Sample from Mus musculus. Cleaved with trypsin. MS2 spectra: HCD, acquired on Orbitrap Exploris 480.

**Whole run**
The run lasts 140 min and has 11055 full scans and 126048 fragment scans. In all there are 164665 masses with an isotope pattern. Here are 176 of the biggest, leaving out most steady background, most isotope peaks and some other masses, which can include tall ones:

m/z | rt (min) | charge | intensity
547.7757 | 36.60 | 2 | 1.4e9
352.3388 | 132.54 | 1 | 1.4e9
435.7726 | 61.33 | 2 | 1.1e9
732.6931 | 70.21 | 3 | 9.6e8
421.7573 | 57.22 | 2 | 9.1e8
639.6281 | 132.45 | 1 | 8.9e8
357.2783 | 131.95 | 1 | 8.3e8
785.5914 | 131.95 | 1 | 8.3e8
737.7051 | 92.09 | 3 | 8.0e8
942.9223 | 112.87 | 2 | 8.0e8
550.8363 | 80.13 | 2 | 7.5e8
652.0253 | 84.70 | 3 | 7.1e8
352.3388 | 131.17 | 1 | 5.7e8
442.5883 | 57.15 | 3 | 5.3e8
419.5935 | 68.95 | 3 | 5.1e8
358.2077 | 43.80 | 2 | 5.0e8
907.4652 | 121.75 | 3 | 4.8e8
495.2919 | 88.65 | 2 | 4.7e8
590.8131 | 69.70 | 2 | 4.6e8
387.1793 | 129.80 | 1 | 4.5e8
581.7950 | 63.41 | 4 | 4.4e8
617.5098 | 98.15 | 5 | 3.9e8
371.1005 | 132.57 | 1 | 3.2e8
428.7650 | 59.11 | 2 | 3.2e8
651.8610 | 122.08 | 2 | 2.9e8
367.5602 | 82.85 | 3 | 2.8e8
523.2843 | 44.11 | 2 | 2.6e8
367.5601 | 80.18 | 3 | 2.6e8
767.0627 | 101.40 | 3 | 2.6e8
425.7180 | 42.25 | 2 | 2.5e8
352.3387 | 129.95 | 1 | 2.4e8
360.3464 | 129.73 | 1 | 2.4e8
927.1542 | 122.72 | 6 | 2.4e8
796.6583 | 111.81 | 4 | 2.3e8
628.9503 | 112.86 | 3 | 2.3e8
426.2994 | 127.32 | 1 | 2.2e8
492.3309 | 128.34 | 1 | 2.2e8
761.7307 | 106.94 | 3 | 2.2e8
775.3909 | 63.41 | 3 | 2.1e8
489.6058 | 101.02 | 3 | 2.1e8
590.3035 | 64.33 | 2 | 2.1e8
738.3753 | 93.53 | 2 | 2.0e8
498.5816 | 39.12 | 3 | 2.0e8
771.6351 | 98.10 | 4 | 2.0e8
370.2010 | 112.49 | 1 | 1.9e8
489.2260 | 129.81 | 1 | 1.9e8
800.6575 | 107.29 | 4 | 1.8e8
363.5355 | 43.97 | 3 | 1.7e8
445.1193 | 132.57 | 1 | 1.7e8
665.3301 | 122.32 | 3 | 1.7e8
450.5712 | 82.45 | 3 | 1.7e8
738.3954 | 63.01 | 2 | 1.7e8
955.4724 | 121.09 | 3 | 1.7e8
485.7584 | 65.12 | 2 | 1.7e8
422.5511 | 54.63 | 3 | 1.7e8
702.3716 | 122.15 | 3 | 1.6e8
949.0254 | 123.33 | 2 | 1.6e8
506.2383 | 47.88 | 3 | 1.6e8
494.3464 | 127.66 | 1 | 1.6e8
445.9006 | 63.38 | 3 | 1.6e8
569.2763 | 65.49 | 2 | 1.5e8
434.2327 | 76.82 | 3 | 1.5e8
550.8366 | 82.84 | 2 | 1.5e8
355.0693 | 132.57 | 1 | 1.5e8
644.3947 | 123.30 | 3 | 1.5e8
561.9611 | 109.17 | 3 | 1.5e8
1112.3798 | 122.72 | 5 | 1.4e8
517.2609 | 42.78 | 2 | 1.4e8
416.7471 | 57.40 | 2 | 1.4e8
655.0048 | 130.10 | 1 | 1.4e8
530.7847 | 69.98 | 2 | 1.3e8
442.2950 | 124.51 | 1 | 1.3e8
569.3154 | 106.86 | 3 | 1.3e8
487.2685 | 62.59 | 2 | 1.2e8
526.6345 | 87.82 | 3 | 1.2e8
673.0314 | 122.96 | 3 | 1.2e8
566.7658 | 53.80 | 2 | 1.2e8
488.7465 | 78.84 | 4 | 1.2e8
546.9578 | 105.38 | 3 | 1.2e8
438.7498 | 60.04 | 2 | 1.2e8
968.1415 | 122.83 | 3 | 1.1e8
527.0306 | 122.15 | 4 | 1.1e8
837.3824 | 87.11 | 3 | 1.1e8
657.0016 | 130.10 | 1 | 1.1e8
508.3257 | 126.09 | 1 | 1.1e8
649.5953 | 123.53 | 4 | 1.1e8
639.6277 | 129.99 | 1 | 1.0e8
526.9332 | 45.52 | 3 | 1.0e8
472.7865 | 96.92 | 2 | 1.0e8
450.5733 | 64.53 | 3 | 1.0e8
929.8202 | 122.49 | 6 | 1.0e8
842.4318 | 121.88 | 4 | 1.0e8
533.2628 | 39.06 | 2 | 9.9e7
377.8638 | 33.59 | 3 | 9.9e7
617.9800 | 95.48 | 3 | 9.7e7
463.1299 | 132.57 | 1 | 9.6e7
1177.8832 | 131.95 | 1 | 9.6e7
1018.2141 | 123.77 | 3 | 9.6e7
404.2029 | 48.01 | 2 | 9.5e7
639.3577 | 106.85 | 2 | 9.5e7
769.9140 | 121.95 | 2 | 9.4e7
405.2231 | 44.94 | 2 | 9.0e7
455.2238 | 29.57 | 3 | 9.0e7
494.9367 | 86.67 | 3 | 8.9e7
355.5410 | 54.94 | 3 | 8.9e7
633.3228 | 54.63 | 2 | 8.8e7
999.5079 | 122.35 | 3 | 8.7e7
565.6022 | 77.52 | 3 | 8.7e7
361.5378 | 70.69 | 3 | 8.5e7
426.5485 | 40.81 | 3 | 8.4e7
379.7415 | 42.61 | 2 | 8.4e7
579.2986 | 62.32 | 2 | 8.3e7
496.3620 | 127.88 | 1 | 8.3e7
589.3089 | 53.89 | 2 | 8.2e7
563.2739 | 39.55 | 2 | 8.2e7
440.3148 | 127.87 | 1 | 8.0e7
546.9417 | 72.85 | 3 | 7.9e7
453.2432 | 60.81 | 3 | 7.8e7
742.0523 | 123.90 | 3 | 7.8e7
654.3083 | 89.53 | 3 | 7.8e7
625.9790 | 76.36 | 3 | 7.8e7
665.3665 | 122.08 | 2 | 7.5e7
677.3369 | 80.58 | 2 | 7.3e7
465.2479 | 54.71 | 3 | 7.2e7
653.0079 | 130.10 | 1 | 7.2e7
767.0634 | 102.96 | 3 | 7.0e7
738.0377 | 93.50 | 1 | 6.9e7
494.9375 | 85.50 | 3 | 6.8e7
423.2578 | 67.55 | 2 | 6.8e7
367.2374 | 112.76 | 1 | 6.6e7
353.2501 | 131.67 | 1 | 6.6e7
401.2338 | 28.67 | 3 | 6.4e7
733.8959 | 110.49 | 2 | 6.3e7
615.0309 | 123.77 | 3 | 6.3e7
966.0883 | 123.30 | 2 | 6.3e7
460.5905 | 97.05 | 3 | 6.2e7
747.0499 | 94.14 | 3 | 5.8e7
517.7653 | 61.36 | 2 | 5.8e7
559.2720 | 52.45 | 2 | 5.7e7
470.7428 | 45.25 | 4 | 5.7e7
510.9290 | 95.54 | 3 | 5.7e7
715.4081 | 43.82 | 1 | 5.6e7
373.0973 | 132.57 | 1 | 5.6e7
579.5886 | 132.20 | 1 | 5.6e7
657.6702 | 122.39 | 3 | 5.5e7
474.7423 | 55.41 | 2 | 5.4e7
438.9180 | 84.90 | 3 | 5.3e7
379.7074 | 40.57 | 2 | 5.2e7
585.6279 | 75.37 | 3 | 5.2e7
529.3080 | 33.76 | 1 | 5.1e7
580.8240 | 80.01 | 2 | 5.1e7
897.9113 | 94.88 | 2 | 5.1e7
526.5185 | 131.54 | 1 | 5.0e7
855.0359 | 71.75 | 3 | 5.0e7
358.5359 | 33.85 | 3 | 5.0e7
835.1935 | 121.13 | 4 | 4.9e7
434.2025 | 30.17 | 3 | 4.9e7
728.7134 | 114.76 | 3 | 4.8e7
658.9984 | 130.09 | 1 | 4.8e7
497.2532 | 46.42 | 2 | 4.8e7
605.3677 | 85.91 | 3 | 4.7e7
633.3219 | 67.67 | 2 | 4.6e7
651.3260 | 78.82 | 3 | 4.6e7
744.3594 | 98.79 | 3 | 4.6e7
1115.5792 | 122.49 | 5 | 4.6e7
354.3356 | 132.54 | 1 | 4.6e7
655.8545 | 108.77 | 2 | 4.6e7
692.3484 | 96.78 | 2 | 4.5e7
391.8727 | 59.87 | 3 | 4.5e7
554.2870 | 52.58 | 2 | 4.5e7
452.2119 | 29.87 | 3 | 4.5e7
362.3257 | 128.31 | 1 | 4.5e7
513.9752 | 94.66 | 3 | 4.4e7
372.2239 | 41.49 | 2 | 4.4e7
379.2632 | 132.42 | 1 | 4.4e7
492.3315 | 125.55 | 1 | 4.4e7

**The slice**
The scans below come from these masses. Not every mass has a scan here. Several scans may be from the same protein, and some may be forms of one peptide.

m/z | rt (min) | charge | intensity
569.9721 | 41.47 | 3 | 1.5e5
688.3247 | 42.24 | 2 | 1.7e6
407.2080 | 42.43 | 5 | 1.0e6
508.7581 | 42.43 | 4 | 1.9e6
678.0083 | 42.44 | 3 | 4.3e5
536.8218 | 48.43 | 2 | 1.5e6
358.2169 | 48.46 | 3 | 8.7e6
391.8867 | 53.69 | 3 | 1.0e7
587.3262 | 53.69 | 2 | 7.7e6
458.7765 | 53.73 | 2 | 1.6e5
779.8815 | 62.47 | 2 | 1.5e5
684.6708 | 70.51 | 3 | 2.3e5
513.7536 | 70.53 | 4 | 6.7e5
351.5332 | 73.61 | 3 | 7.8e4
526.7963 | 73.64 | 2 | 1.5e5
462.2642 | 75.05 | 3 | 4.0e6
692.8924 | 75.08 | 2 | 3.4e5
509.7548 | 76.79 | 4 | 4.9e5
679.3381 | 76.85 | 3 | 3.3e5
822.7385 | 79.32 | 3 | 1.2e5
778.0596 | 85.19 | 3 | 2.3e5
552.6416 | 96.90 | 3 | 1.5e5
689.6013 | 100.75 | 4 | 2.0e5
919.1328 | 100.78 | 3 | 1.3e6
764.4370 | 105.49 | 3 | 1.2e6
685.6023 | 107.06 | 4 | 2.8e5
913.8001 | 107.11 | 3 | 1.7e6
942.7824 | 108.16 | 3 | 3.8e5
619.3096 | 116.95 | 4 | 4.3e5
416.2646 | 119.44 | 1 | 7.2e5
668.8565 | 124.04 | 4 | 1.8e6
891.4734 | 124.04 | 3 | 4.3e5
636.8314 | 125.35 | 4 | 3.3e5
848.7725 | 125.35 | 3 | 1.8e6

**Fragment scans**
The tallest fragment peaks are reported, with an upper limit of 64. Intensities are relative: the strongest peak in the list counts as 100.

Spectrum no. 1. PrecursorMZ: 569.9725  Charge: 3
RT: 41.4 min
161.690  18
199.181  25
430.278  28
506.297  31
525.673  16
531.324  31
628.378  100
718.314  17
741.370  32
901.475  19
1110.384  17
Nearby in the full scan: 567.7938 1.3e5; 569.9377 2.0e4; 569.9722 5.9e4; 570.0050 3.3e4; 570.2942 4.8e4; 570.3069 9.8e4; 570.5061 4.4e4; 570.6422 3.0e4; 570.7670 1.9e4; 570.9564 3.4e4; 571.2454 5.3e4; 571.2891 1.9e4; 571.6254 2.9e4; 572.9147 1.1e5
Interpreted peaks: [(430.278, "y4"), (531.324, "y5 +T"), (628.378, "y6 +P"), (901.475, "y9 +DSA"), (741.370, "y14++"), (199.181, "a2")]
Peptide matches:
  LIGHEEKDSAPTGVVR, probability 0.90

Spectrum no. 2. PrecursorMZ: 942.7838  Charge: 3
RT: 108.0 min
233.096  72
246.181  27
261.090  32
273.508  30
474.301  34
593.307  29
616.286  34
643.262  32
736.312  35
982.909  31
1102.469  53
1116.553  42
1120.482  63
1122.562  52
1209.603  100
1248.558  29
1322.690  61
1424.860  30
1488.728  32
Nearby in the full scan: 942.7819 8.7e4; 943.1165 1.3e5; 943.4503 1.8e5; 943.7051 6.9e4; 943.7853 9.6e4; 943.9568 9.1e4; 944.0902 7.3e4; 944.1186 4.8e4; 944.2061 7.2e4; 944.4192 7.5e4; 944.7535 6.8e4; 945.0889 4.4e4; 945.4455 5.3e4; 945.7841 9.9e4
Interpreted peaks: [(246.181, "y2 +VK"), (474.301, "y4 +LD"), (1122.562, "y9"), (1209.603, "y10 +S"), (1322.690, "y11 +L"), (261.090, "b2 +EM"), (1120.482, "b9"), (1248.558, "b10 +Q"), (1102.469, "b9-H2O"), (982.909, "b16-H2O++"), (233.096, "a2")]
Peptide matches:
  EMAEIRDQM(ox)QQQLSDYEQLLDVK, probability 0.75
  EM(ox)AEIRDQMQQQLSDYEQLLDVK, probability 0.15
The peaks do not settle the modification site.

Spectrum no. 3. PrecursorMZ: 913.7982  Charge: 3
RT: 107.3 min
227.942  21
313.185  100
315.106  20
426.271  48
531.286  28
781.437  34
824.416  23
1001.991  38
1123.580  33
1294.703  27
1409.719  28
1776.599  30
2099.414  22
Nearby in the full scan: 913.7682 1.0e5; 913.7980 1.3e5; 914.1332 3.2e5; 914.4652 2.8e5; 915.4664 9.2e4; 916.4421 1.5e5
Interpreted peaks: [(531.286, "y4"), (781.437, "y6 +HL"), (1123.580, "y9 +ENV"), (313.185, "b3 +AIQ"), (426.271, "b4 +I"), (824.416, "y14-NH3++"), (1001.991, "y17-NH3++")]
Peptide matches:
  AIQIMYQNLQQDGLENVHLEQVR, probability 0.60

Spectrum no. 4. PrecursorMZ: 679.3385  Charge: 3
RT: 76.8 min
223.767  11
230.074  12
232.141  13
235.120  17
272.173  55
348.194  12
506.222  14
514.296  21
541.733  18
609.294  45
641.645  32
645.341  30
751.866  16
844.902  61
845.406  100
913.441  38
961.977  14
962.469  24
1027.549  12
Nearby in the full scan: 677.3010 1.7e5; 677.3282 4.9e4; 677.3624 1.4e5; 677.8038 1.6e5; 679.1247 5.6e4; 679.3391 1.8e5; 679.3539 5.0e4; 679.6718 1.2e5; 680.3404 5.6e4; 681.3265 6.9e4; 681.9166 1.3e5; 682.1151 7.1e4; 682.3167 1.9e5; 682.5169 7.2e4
Interpreted peaks: [(272.173, "y2 +PR"), (514.296, "y4 +LE"), (645.341, "y5 +M"), (609.294, "y11++"), (751.866, "y13++ +ER"), (844.902, "y14++ +W"), (913.441, "y15++ +H"), (961.977, "y16++ +P"), (641.645, "y16+++"), (235.120, "int(PH)"), (845.406, "y14++ iso1")]
Peptide matches:
  IPHWERGEESAVMLEPR, probability 0.99

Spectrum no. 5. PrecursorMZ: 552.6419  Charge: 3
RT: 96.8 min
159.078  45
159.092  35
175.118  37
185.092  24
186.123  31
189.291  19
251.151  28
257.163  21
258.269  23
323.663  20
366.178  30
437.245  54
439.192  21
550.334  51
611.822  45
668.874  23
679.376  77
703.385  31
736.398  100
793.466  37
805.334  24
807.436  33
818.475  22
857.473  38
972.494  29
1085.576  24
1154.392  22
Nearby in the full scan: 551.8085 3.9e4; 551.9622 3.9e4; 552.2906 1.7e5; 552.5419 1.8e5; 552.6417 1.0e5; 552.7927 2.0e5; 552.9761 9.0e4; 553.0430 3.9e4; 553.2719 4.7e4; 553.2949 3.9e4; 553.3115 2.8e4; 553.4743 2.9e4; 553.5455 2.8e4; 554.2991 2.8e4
Interpreted peaks: [(175.118, "y1 +R"), (437.245, "y3 +YV"), (550.334, "y4 +L"), (679.376, "y5 +E"), (807.436, "y6 +Q"), (736.398, "b7"), (257.163, "y2-NH3"), (439.192, "int(HVSD)")]
Peptide matches:
  AIIHVSDIQELYVR, probability 0.90

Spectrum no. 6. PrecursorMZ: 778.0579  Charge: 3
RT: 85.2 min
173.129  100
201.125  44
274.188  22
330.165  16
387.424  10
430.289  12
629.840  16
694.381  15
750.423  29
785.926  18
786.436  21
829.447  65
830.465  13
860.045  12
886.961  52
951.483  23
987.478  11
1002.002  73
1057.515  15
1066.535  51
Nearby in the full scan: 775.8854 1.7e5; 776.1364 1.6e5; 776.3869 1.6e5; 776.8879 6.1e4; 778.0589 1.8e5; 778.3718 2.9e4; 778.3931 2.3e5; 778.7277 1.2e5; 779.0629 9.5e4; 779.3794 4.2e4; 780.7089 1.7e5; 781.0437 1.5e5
Interpreted peaks: [(274.188, "y2 +VR"), (629.840, "y10++"), (750.423, "y12++ +LQ"), (785.926, "y13++ +A"), (829.447, "y14++ +S"), (886.961, "y15++ +N(deam)"), (951.483, "y16++ +E"), (1002.002, "y17++ +T"), (1066.535, "y18++ +E"), (201.125, "b2 +SL"), (330.165, "b3 +E"), (1057.515, "y18-H2O++"), (173.129, "a2")]
Peptide matches:
  SLETEN(deam)SALQLQVTEREEVR, probability 0.90

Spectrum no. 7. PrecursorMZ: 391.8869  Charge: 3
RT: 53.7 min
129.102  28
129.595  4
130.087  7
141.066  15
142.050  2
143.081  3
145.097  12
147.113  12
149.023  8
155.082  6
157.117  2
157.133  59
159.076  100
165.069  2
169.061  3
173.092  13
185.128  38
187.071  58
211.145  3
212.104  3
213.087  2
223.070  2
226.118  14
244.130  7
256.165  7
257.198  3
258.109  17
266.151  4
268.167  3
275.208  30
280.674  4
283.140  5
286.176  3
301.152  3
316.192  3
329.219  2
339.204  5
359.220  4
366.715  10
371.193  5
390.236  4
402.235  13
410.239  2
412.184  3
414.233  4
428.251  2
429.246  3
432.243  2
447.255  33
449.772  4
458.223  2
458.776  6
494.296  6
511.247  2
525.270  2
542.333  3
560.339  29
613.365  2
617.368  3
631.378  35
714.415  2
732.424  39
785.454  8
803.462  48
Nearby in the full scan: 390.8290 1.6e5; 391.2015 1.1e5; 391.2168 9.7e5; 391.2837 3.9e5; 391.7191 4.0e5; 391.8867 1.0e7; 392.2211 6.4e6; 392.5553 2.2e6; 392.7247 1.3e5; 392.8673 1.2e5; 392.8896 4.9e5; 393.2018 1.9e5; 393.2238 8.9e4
Interpreted peaks: [(147.113, "y1 +K"), (275.208, "y2 +K"), (390.236, "y3 +D"), (447.255, "y4 +G"), (560.339, "y5 +L"), (280.674, "y5++"), (631.378, "y6 +A"), (316.192, "y6++"), (732.424, "y7 +T"), (366.715, "y7++"), (803.462, "y8 +A"), (402.235, "y8++"), (458.776, "y9++ +L"), (494.296, "y10++ +A"), (187.071, "b2 +DA"), (258.109, "b3 +A"), (371.193, "b4 +L"), (129.102, "y1-H2O"), (130.087, "y1-NH3"), (257.198, "y2-H2O"), (129.595, "y2-NH3++"), (429.246, "y4-H2O"), (542.333, "y5-H2O"), (613.365, "y6-H2O"), (714.415, "y7-H2O"), (785.454, "y8-H2O"), (449.772, "y9-H2O++"), (169.061, "b2-H2O"), (525.270, "b6-H2O"), (159.076, "a2"), (143.081, "int(AA)"), (145.097, "int(AT-CO)"), (155.082, "int(AT-H2O)"), (157.133, "int(AL-CO)"), (173.092, "int(AT)"), (185.128, "int(AL)"), (244.130, "int(DK)"), (256.165, "int(AAL)"), (268.167, "int(LAT-H2O)"), (286.176, "int(LAT)"), (301.152, "int(GDK)"), (414.233, "int(LGDK)")]
Peptide matches:
  DAALATALGDKK, probability 0.99

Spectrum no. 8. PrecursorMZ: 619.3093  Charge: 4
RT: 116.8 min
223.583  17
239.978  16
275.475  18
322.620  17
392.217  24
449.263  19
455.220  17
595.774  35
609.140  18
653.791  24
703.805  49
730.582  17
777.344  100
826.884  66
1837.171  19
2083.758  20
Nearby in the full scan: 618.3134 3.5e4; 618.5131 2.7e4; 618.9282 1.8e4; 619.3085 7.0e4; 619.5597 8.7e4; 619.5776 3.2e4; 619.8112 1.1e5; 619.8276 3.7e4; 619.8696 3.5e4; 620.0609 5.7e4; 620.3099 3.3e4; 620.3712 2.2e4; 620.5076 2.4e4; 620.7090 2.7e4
Interpreted peaks: [(595.774, "y9++"), (703.805, "y11++ +TD"), (777.344, "y12++ +F"), (826.884, "y13++ +V")]
Peptide matches:
  GPLLVQDVVFTDEMAHFDRER, probability 0.60

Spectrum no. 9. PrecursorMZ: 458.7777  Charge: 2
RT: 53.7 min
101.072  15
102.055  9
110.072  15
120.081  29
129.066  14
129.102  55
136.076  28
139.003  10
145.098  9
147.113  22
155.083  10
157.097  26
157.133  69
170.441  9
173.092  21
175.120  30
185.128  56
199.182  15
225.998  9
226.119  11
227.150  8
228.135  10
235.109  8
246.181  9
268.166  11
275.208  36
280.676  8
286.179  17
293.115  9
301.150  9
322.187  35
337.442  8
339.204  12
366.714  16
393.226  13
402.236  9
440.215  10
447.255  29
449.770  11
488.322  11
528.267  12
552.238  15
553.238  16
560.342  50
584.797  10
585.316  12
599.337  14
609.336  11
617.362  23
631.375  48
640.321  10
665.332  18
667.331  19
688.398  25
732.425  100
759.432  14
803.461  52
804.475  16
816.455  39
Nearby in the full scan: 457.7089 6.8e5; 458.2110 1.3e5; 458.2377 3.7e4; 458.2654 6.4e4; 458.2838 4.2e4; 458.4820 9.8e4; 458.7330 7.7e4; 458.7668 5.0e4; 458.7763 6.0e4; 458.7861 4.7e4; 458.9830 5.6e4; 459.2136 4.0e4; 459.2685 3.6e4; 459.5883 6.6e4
Relative to scan 7, the neutral mass is about 257.10 Da lighter. Recurring here: scan 7's y4, y5, y5++, y6, y7, y7++, y8 and y8++.
Interpreted peaks: [(147.113, "y1 +K"), (275.208, "y2 +K"), (447.255, "y4 +GD"), (560.342, "y5 +L"), (280.676, "y5++"), (631.375, "y6 +A"), (732.425, "y7 +T"), (366.714, "y7++"), (803.461, "y8 +A"), (402.236, "y8++"), (185.128, "b2 +LA"), (286.179, "b3 +T"), (129.102, "y1-H2O"), (393.226, "y8-H2O++"), (268.166, "b3-H2O"), (339.204, "b4-H2O"), (157.133, "a2"), (449.770, "prec-H2O++"), (145.098, "int(AT-CO)"), (155.083, "int(AT-H2O)"), (173.092, "int(AT)"), (301.150, "int(GDK)")]
Peptide matches:
  LATALGDKK, probability 0.99

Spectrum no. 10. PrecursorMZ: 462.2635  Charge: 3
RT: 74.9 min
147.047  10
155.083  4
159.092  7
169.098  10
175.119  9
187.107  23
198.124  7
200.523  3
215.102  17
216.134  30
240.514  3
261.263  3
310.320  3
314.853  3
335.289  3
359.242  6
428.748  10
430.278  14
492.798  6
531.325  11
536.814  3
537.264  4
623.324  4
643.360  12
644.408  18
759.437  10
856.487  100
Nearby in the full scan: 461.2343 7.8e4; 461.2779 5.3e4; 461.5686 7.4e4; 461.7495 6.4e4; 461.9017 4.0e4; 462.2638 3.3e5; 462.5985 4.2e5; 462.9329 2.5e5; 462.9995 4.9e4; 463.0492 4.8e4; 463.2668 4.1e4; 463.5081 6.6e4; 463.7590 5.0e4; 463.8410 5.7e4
Interpreted peaks: [(175.119, "y1 +R"), (359.242, "y3 +AL"), (430.278, "y4 +A"), (531.325, "y5 +T"), (644.408, "y6 +L"), (759.437, "y7 +D"), (856.487, "y8 +P"), (428.748, "y8++"), (492.798, "y9++ +K"), (643.360, "y12++ +DVS"), (215.102, "b2 +VD"), (187.107, "a2"), (198.124, "int(SK-H2O)"), (216.134, "int(SK)")]
Peptide matches:
  VDVSKPDLTAALR, probability 0.99

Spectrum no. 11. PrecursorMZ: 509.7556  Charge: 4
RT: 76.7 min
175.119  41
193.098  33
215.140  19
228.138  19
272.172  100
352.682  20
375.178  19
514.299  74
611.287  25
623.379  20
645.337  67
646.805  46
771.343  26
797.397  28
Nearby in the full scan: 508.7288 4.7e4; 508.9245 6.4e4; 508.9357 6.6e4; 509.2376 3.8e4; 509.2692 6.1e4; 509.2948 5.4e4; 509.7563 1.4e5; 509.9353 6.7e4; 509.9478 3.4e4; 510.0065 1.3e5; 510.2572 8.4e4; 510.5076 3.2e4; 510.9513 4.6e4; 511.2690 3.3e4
The same neutral mass as scan 4, in a different charge state and at about the same time. Shared peaks include that scan's y2, y4 and y5.
Interpreted peaks: [(175.119, "y1 +R"), (272.172, "y2 +P"), (514.299, "y4 +LE"), (645.337, "y5 +M"), (611.287, "b10++"), (646.805, "b11++ +A")]
Peptide matches:
  IPHWERGEESAVMLEPR, probability 0.90

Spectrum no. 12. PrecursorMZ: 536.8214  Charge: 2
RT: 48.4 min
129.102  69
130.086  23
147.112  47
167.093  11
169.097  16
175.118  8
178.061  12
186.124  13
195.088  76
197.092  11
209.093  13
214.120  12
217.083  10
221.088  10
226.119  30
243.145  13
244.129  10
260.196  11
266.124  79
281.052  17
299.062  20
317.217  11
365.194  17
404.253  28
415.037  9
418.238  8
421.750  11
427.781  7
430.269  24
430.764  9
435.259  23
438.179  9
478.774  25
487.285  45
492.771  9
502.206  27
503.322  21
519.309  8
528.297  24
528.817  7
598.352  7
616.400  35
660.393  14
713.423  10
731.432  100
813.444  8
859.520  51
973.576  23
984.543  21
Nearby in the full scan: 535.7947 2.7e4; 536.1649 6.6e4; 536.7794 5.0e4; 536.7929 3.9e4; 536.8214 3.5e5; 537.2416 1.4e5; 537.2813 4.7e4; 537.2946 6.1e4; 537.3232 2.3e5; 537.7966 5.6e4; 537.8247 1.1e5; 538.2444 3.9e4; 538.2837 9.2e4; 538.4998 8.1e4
Interpreted peaks: [(147.112, "y1 +K"), (260.196, "y2 +L"), (317.217, "y3 +G"), (404.253, "y4 +S"), (503.322, "y5 +V"), (616.400, "y6 +I"), (731.432, "y7 +D"), (859.520, "y8 +K"), (430.269, "y8++"), (973.576, "y9 +N"), (487.285, "y9++"), (214.120, "b2 +VN"), (813.444, "b8"), (129.102, "y1-H2O"), (130.086, "y1-NH3"), (713.423, "y7-H2O"), (421.750, "y8-NH3++"), (478.774, "y9-NH3++"), (197.092, "b2-NH3"), (186.124, "a2"), (243.145, "int(NK)"), (244.129, "int(KD)")]
Peptide matches:
  VNKDIVSGLK, probability 0.99

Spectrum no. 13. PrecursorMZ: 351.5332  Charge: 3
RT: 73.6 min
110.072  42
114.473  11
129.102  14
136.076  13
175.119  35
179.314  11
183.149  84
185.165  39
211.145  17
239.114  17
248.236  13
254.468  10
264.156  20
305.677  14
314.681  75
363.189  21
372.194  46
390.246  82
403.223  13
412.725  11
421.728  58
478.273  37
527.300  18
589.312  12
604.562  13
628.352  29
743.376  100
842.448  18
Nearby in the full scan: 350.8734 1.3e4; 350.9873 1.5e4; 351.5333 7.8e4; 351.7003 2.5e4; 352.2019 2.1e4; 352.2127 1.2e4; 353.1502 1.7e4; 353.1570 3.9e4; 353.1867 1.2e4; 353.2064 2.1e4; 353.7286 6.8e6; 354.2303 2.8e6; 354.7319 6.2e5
Interpreted peaks: [(175.119, "y1 +R"), (390.246, "y3 +SK"), (527.300, "y4 +H"), (264.156, "y4++"), (628.352, "y5 +T"), (314.681, "y5++"), (743.376, "y6 +D"), (372.194, "y6++"), (842.448, "y7 +V"), (421.728, "y7++"), (478.273, "y8++ +L"), (211.145, "b2 +PL"), (305.677, "y5-H2O++"), (363.189, "y6-H2O++"), (412.725, "y7-H2O++"), (183.149, "a2"), (239.114, "int(TH)"), (110.072, "imm H")]
Peptide matches:
  PLVDTHSKR, probability 0.99

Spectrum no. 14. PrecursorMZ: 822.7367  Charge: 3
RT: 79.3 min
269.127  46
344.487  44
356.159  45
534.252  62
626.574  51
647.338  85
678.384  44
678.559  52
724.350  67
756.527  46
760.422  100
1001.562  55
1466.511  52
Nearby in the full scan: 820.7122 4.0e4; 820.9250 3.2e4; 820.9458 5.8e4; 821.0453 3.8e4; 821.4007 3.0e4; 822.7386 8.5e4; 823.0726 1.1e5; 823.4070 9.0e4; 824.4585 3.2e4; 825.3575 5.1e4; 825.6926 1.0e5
Interpreted peaks: [(534.252, "y4"), (647.338, "y5 +L"), (760.422, "y6 +L"), (1001.562, "y8 +QL")]
Peptide matches:
  AKDPPQSPPDSESEQLLLETER, probability 0.60

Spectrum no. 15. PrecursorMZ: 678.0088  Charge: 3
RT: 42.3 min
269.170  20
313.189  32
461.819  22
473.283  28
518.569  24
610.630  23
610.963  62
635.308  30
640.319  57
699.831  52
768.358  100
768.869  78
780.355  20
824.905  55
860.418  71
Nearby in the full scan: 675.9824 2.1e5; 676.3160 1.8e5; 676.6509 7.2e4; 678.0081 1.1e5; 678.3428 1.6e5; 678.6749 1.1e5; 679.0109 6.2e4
Interpreted peaks: [(473.283, "y4"), (635.308, "y10++"), (699.831, "y11++ +E"), (768.358, "y12++ +H"), (824.905, "y13++ +L"), (860.418, "y14++ +A"), (640.319, "y16+++ +AQ"), (313.189, "b3 +LAQ")]
Peptide matches:
  LAQALHEMREQHDAQVR, probability 0.90

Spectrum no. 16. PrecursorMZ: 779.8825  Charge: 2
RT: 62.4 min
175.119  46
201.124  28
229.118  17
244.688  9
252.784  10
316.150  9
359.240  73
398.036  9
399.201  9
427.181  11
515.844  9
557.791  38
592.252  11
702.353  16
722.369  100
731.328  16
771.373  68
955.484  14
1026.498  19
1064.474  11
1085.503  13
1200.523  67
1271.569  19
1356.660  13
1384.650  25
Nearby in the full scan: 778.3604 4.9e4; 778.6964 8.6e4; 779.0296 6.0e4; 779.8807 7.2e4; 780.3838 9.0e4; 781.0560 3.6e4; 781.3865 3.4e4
Interpreted peaks: [(175.119, "y1 +R"), (359.240, "y3 +AL"), (702.353, "y6 +NND"), (557.791, "y10++"), (722.369, "y13++ +LSE"), (229.118, "b2 +DL"), (316.150, "b3 +S"), (1085.503, "b10"), (1200.523, "b11 +D"), (1271.569, "b12 +A"), (1384.650, "b13 +L"), (1026.498, "y9-NH3"), (427.181, "b4-H2O"), (592.252, "b11-NH3++"), (201.124, "a2"), (1356.660, "a13"), (771.373, "prec-NH3++")]
Peptide matches:
  DLSEAANRNNDALR, probability 0.99

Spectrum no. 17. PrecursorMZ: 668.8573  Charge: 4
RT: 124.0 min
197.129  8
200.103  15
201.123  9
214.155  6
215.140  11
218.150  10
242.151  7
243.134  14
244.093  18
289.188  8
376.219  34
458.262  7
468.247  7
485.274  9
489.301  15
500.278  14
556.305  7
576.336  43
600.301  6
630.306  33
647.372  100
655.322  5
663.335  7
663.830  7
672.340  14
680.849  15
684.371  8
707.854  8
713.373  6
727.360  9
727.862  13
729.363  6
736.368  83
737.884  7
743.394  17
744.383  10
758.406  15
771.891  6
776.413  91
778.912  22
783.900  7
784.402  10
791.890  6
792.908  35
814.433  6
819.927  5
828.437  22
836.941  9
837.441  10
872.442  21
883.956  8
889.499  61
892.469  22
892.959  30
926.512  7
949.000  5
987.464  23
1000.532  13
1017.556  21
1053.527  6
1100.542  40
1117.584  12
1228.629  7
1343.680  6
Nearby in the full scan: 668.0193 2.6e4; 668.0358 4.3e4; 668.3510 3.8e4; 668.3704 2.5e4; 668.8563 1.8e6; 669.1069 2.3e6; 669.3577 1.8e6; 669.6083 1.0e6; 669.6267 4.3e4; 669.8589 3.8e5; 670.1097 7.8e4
Interpreted peaks: [(218.150, "y2 +AK"), (289.188, "y3 +A"), (376.219, "y4 +S"), (489.301, "y5 +L"), (576.336, "y6 +S"), (647.372, "y7 +A"), (776.413, "y8 +E"), (889.499, "y9 +L"), (1017.556, "y10 +Q"), (458.262, "b4"), (630.306, "b6 +GD"), (743.394, "b7 +L"), (872.442, "b8 +E"), (987.464, "b9 +D"), (1100.542, "b10 +L"), (1228.629, "b11 +K"), (1343.680, "b12 +D"), (672.340, "b12++"), (736.368, "b13++ +Q"), (792.908, "b14++ +I"), (828.437, "b15++ +A"), (892.469, "b16++ +Q"), (949.000, "b17++ +L"), (201.123, "y2-NH3"), (758.406, "y8-H2O"), (1000.532, "y10-NH3"), (500.278, "y10-H2O++"), (663.335, "b12-H2O++"), (663.830, "b12-NH3++"), (727.360, "b13-H2O++"), (727.862, "b13-NH3++"), (783.900, "b14-H2O++"), (784.402, "b14-NH3++"), (883.956, "b16-NH3++"), (200.103, "int(AQ)"), (214.155, "int(QI-CO)"), (215.140, "int(LE-CO)"), (242.151, "int(QI)"), (243.134, "int(LE)"), (244.093, "int(DQ)"), (485.274, "int(LKDQ)")]
Peptide matches:
  KSLEGDLEDLKDQIAQLEASLSAAK, probability 0.99

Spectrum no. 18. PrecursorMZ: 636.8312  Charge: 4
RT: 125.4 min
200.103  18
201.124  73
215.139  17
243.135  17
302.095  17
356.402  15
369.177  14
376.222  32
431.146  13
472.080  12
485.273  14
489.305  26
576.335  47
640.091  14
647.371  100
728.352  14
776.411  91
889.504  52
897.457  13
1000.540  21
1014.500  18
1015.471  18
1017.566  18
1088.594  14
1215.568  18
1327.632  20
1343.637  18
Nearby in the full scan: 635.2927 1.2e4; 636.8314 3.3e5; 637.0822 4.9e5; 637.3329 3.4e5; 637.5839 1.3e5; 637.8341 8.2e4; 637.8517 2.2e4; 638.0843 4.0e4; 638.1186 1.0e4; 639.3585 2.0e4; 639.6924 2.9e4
Compared with scan 17, the neutral mass is about 128.10 Da lighter. The peaks in common include scan 17's y4, y5, y6, y7, y8, y9 and y10. Shifted by that mass: that scan's b12 to 1215.568 (b11 here).
Interpreted peaks: [(376.222, "y4"), (489.305, "y5 +L"), (576.335, "y6 +S"), (647.371, "y7 +A"), (776.411, "y8 +E"), (889.504, "y9 +L"), (1017.566, "y10 +Q"), (1088.594, "y11 +A"), (201.124, "b2 +SL"), (1215.568, "b11"), (1343.637, "b12 +Q"), (1000.540, "y10-NH3"), (369.177, "b4-H2O"), (200.103, "int(AQ)"), (215.139, "int(LE-CO)"), (243.135, "int(LE)"), (485.273, "int(LKDQ)")]
Peptide matches:
  SLEGDLEDLKDQIAQLEASLSAAK, probability 0.90

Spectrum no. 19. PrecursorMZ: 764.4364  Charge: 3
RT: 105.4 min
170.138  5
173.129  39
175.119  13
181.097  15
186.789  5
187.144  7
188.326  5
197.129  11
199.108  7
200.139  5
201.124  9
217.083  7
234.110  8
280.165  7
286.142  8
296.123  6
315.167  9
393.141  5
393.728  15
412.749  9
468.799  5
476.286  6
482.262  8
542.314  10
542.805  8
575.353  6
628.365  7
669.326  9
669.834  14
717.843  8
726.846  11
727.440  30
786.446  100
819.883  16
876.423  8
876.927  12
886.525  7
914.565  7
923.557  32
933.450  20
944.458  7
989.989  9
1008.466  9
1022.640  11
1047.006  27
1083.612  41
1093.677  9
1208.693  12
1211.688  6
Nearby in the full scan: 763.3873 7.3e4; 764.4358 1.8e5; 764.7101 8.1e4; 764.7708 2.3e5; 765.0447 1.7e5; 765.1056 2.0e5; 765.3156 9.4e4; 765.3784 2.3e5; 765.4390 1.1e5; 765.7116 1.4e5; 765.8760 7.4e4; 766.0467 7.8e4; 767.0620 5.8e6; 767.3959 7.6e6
Interpreted peaks: [(175.119, "y1 +R"), (476.286, "y4 +TVT"), (575.353, "y5 +V"), (786.446, "y7 +PN"), (393.728, "y7++"), (1083.612, "y10 +PTV"), (542.314, "y10++"), (628.365, "b6"), (727.440, "b7 +V"), (412.749, "b8++ +P"), (923.557, "b9 +V"), (1022.640, "b10 +V"), (1093.677, "b11 +A"), (1208.693, "b12 +D"), (173.129, "int(TV-CO)"), (181.097, "int(PT-H2O)"), (197.129, "int(VP)"), (199.108, "int(PT)"), (201.124, "int(TV)"), (286.142, "int(LGD)"), (315.167, "int(NVT)"), (482.262, "int(PVVAD)")]
Peptide matches:
  KTLLGDVPVVADPTVPNVTVTR, probability 0.99

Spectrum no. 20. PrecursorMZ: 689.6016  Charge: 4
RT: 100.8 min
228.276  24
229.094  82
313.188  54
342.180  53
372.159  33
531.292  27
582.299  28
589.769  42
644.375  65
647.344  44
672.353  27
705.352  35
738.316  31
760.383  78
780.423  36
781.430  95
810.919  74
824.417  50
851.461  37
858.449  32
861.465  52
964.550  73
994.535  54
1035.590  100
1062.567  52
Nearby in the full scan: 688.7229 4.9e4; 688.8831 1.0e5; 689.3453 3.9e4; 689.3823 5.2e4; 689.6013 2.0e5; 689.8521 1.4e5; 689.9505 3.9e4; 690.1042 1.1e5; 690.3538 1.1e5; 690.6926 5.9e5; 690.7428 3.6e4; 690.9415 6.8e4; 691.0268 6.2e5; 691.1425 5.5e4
Interpreted peaks: [(531.292, "y4"), (644.375, "y5 +L"), (781.430, "y6 +H"), (994.535, "y8 +NV"), (647.344, "y11++ +GLE"), (313.188, "b3 +AIQ"), (760.383, "y13-NH3++"), (824.417, "y14-NH3++")]
Peptide matches:
  AIQIM(ox)YQNLQQDGLENVHLEQVR, probability 0.90
Likely interfering peptide: NNIALALEVTYR, charge 2, m/z 688.88; its peaks: b2 229.094, b3 342.180, y6 780.423, y7 851.461, y8 964.550, y9 1035.590

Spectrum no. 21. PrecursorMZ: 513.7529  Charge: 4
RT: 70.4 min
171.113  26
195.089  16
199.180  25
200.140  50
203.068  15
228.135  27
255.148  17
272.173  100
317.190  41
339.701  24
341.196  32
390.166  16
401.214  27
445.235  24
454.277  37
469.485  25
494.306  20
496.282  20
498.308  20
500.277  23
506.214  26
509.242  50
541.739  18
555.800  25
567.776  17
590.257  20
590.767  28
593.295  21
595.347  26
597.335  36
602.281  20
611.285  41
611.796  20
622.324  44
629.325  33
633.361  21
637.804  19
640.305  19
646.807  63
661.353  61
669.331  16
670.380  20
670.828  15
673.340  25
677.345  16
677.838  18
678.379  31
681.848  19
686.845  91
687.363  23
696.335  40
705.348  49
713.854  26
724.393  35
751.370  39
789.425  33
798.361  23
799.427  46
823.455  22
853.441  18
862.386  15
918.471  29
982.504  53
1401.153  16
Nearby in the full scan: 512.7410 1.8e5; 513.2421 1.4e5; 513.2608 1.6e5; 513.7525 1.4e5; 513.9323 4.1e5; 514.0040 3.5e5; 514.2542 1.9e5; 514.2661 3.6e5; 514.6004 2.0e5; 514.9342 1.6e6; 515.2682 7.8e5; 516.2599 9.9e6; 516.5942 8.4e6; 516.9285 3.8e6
Relative to scan 11, this peptide measures about 15.99 Da heavier. Shared peaks include scan 11's b10++, b11++ and y2.
Interpreted peaks: [(272.173, "y2 +PR"), (401.214, "y3 +E"), (918.471, "y8"), (567.776, "b9++"), (611.285, "b10++ +S"), (646.807, "b11++ +A"), (696.335, "b12++ +V"), (255.148, "y2-NH3"), (496.282, "y4-H2O"), (597.335, "y5-CH4SO"), (602.281, "b10-H2O++"), (637.804, "b11-H2O++"), (509.242, "prec-H2O++++"), (390.166, "int(M(ox)LE)")]
Peptide matches:
  IPHWERGEESAVM(ox)LEPR, probability 0.90

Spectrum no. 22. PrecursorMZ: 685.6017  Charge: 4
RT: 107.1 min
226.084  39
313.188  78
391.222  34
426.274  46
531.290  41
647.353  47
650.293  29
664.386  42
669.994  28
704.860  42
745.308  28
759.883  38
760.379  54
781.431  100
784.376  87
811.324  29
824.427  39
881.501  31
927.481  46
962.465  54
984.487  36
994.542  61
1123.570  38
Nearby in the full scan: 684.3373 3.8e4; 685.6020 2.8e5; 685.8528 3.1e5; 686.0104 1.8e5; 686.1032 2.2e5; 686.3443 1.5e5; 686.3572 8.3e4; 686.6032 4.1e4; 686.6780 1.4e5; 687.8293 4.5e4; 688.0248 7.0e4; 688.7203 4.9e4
Relative to scan 20, this peptide measures about 16.00 Da lighter. The peaks in common include scan 20's b3, y4, y6, y8 and y11++.
Interpreted peaks: [(531.290, "y4"), (781.431, "y6 +HL"), (391.222, "y6++"), (994.542, "y8 +NV"), (1123.570, "y9 +E"), (647.353, "y11++ +GL"), (704.860, "y12++ +D"), (313.188, "b3 +AIQ"), (426.274, "b4 +I"), (962.465, "b8"), (759.883, "y13-H2O++"), (760.379, "y13-NH3++")]
Peptide matches:
  AIQIMYQNLQQDGLENVHLEQVR, probability 0.90

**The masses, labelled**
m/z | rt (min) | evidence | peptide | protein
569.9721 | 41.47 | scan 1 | LIGHEEKDSAPTGVVR | Irgm2
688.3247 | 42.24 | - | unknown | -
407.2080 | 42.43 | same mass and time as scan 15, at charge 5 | LAQALHEMREQHDAQVR | Lmnb1
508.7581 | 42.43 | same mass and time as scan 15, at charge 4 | LAQALHEMREQHDAQVR | Lmnb1
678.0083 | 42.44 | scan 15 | LAQALHEMREQHDAQVR | Lmnb1
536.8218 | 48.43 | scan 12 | VNKDIVSGLK | Arhgdib
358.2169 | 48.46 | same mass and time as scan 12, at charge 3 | VNKDIVSGLK | Arhgdib
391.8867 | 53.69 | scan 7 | DAALATALGDKK | Lmnb1
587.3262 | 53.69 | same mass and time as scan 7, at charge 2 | DAALATALGDKK | Lmnb1
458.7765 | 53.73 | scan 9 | LATALGDKK | Lmnb1
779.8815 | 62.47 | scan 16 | DLSEAANRNNDALR | Vim
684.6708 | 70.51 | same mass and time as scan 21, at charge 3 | IPHWERGEESAVM(ox)LEPR | Cpq
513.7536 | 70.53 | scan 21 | IPHWERGEESAVM(ox)LEPR | Cpq
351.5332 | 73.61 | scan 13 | PLVDTHSKR | Vim
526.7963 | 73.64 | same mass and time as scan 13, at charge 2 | PLVDTHSKR | Vim
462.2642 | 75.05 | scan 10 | VDVSKPDLTAALR | Vim
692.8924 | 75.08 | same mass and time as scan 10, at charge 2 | VDVSKPDLTAALR | Vim
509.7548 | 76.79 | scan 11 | IPHWERGEESAVMLEPR | Cpq
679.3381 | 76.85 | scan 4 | IPHWERGEESAVMLEPR | Cpq
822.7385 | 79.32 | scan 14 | AKDPPQSPPDSESEQLLLETER (uncertain) | Plekho1, if the peptide is right
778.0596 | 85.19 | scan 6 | SLETEN(deam)SALQLQVTEREEVR | Lmnb1
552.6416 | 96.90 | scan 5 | AIIHVSDIQELYVR | Nup210
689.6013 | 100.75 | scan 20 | AIQIM(ox)YQNLQQDGLENVHLEQVR | Cpq
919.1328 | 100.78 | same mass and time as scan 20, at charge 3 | AIQIM(ox)YQNLQQDGLENVHLEQVR | Cpq
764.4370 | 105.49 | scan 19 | KTLLGDVPVVADPTVPNVTVTR | Arhgdib
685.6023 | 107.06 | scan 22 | AIQIMYQNLQQDGLENVHLEQVR | Cpq
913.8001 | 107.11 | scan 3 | AIQIMYQNLQQDGLENVHLEQVR (uncertain) | Cpq, if the peptide is right
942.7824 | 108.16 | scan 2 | EMAEIRDQM(ox)QQQLSDYEQLLDVK (site uncertain) | Lmnb1
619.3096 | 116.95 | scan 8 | GPLLVQDVVFTDEMAHFDRER (uncertain) | Cat, if the peptide is right
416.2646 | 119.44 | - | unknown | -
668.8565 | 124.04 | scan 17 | KSLEGDLEDLKDQIAQLEASLSAAK | Lmnb1
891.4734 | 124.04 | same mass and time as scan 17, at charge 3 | KSLEGDLEDLKDQIAQLEASLSAAK | Lmnb1
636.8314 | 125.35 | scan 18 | SLEGDLEDLKDQIAQLEASLSAAK | Lmnb1
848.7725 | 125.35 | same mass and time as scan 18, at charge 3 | SLEGDLEDLKDQIAQLEASLSAAK | Lmnb1

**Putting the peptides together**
- Scans 2, 6, 7, 9, 15, 17 and 18: 7 peptides of Lamin-B1 (Lmnb1, P14733). These scans cover residues 53-72, 147-182, 243-259 and 346-368 of its 588 residues.
- Scans 4, 11, 20, 21 and 22: 2 peptides of Carboxypeptidase Q (Cpq, Q9WVJ3). These scans cover residues 85-124 of its 470 residues. Scan 3 may belong here too.
- Scans 10, 13 and 16: 3 peptides of Vimentin (Vim, P20152). These scans cover residues 258-270, 297-310 and 432-440 of its 466 residues.
- Scans 12 and 19: 2 peptides of Rho GDP-dissociation inhibitor 2 (Arhgdib, Q61599). These scans cover residues 49-70 and 114-123 of its 200 residues.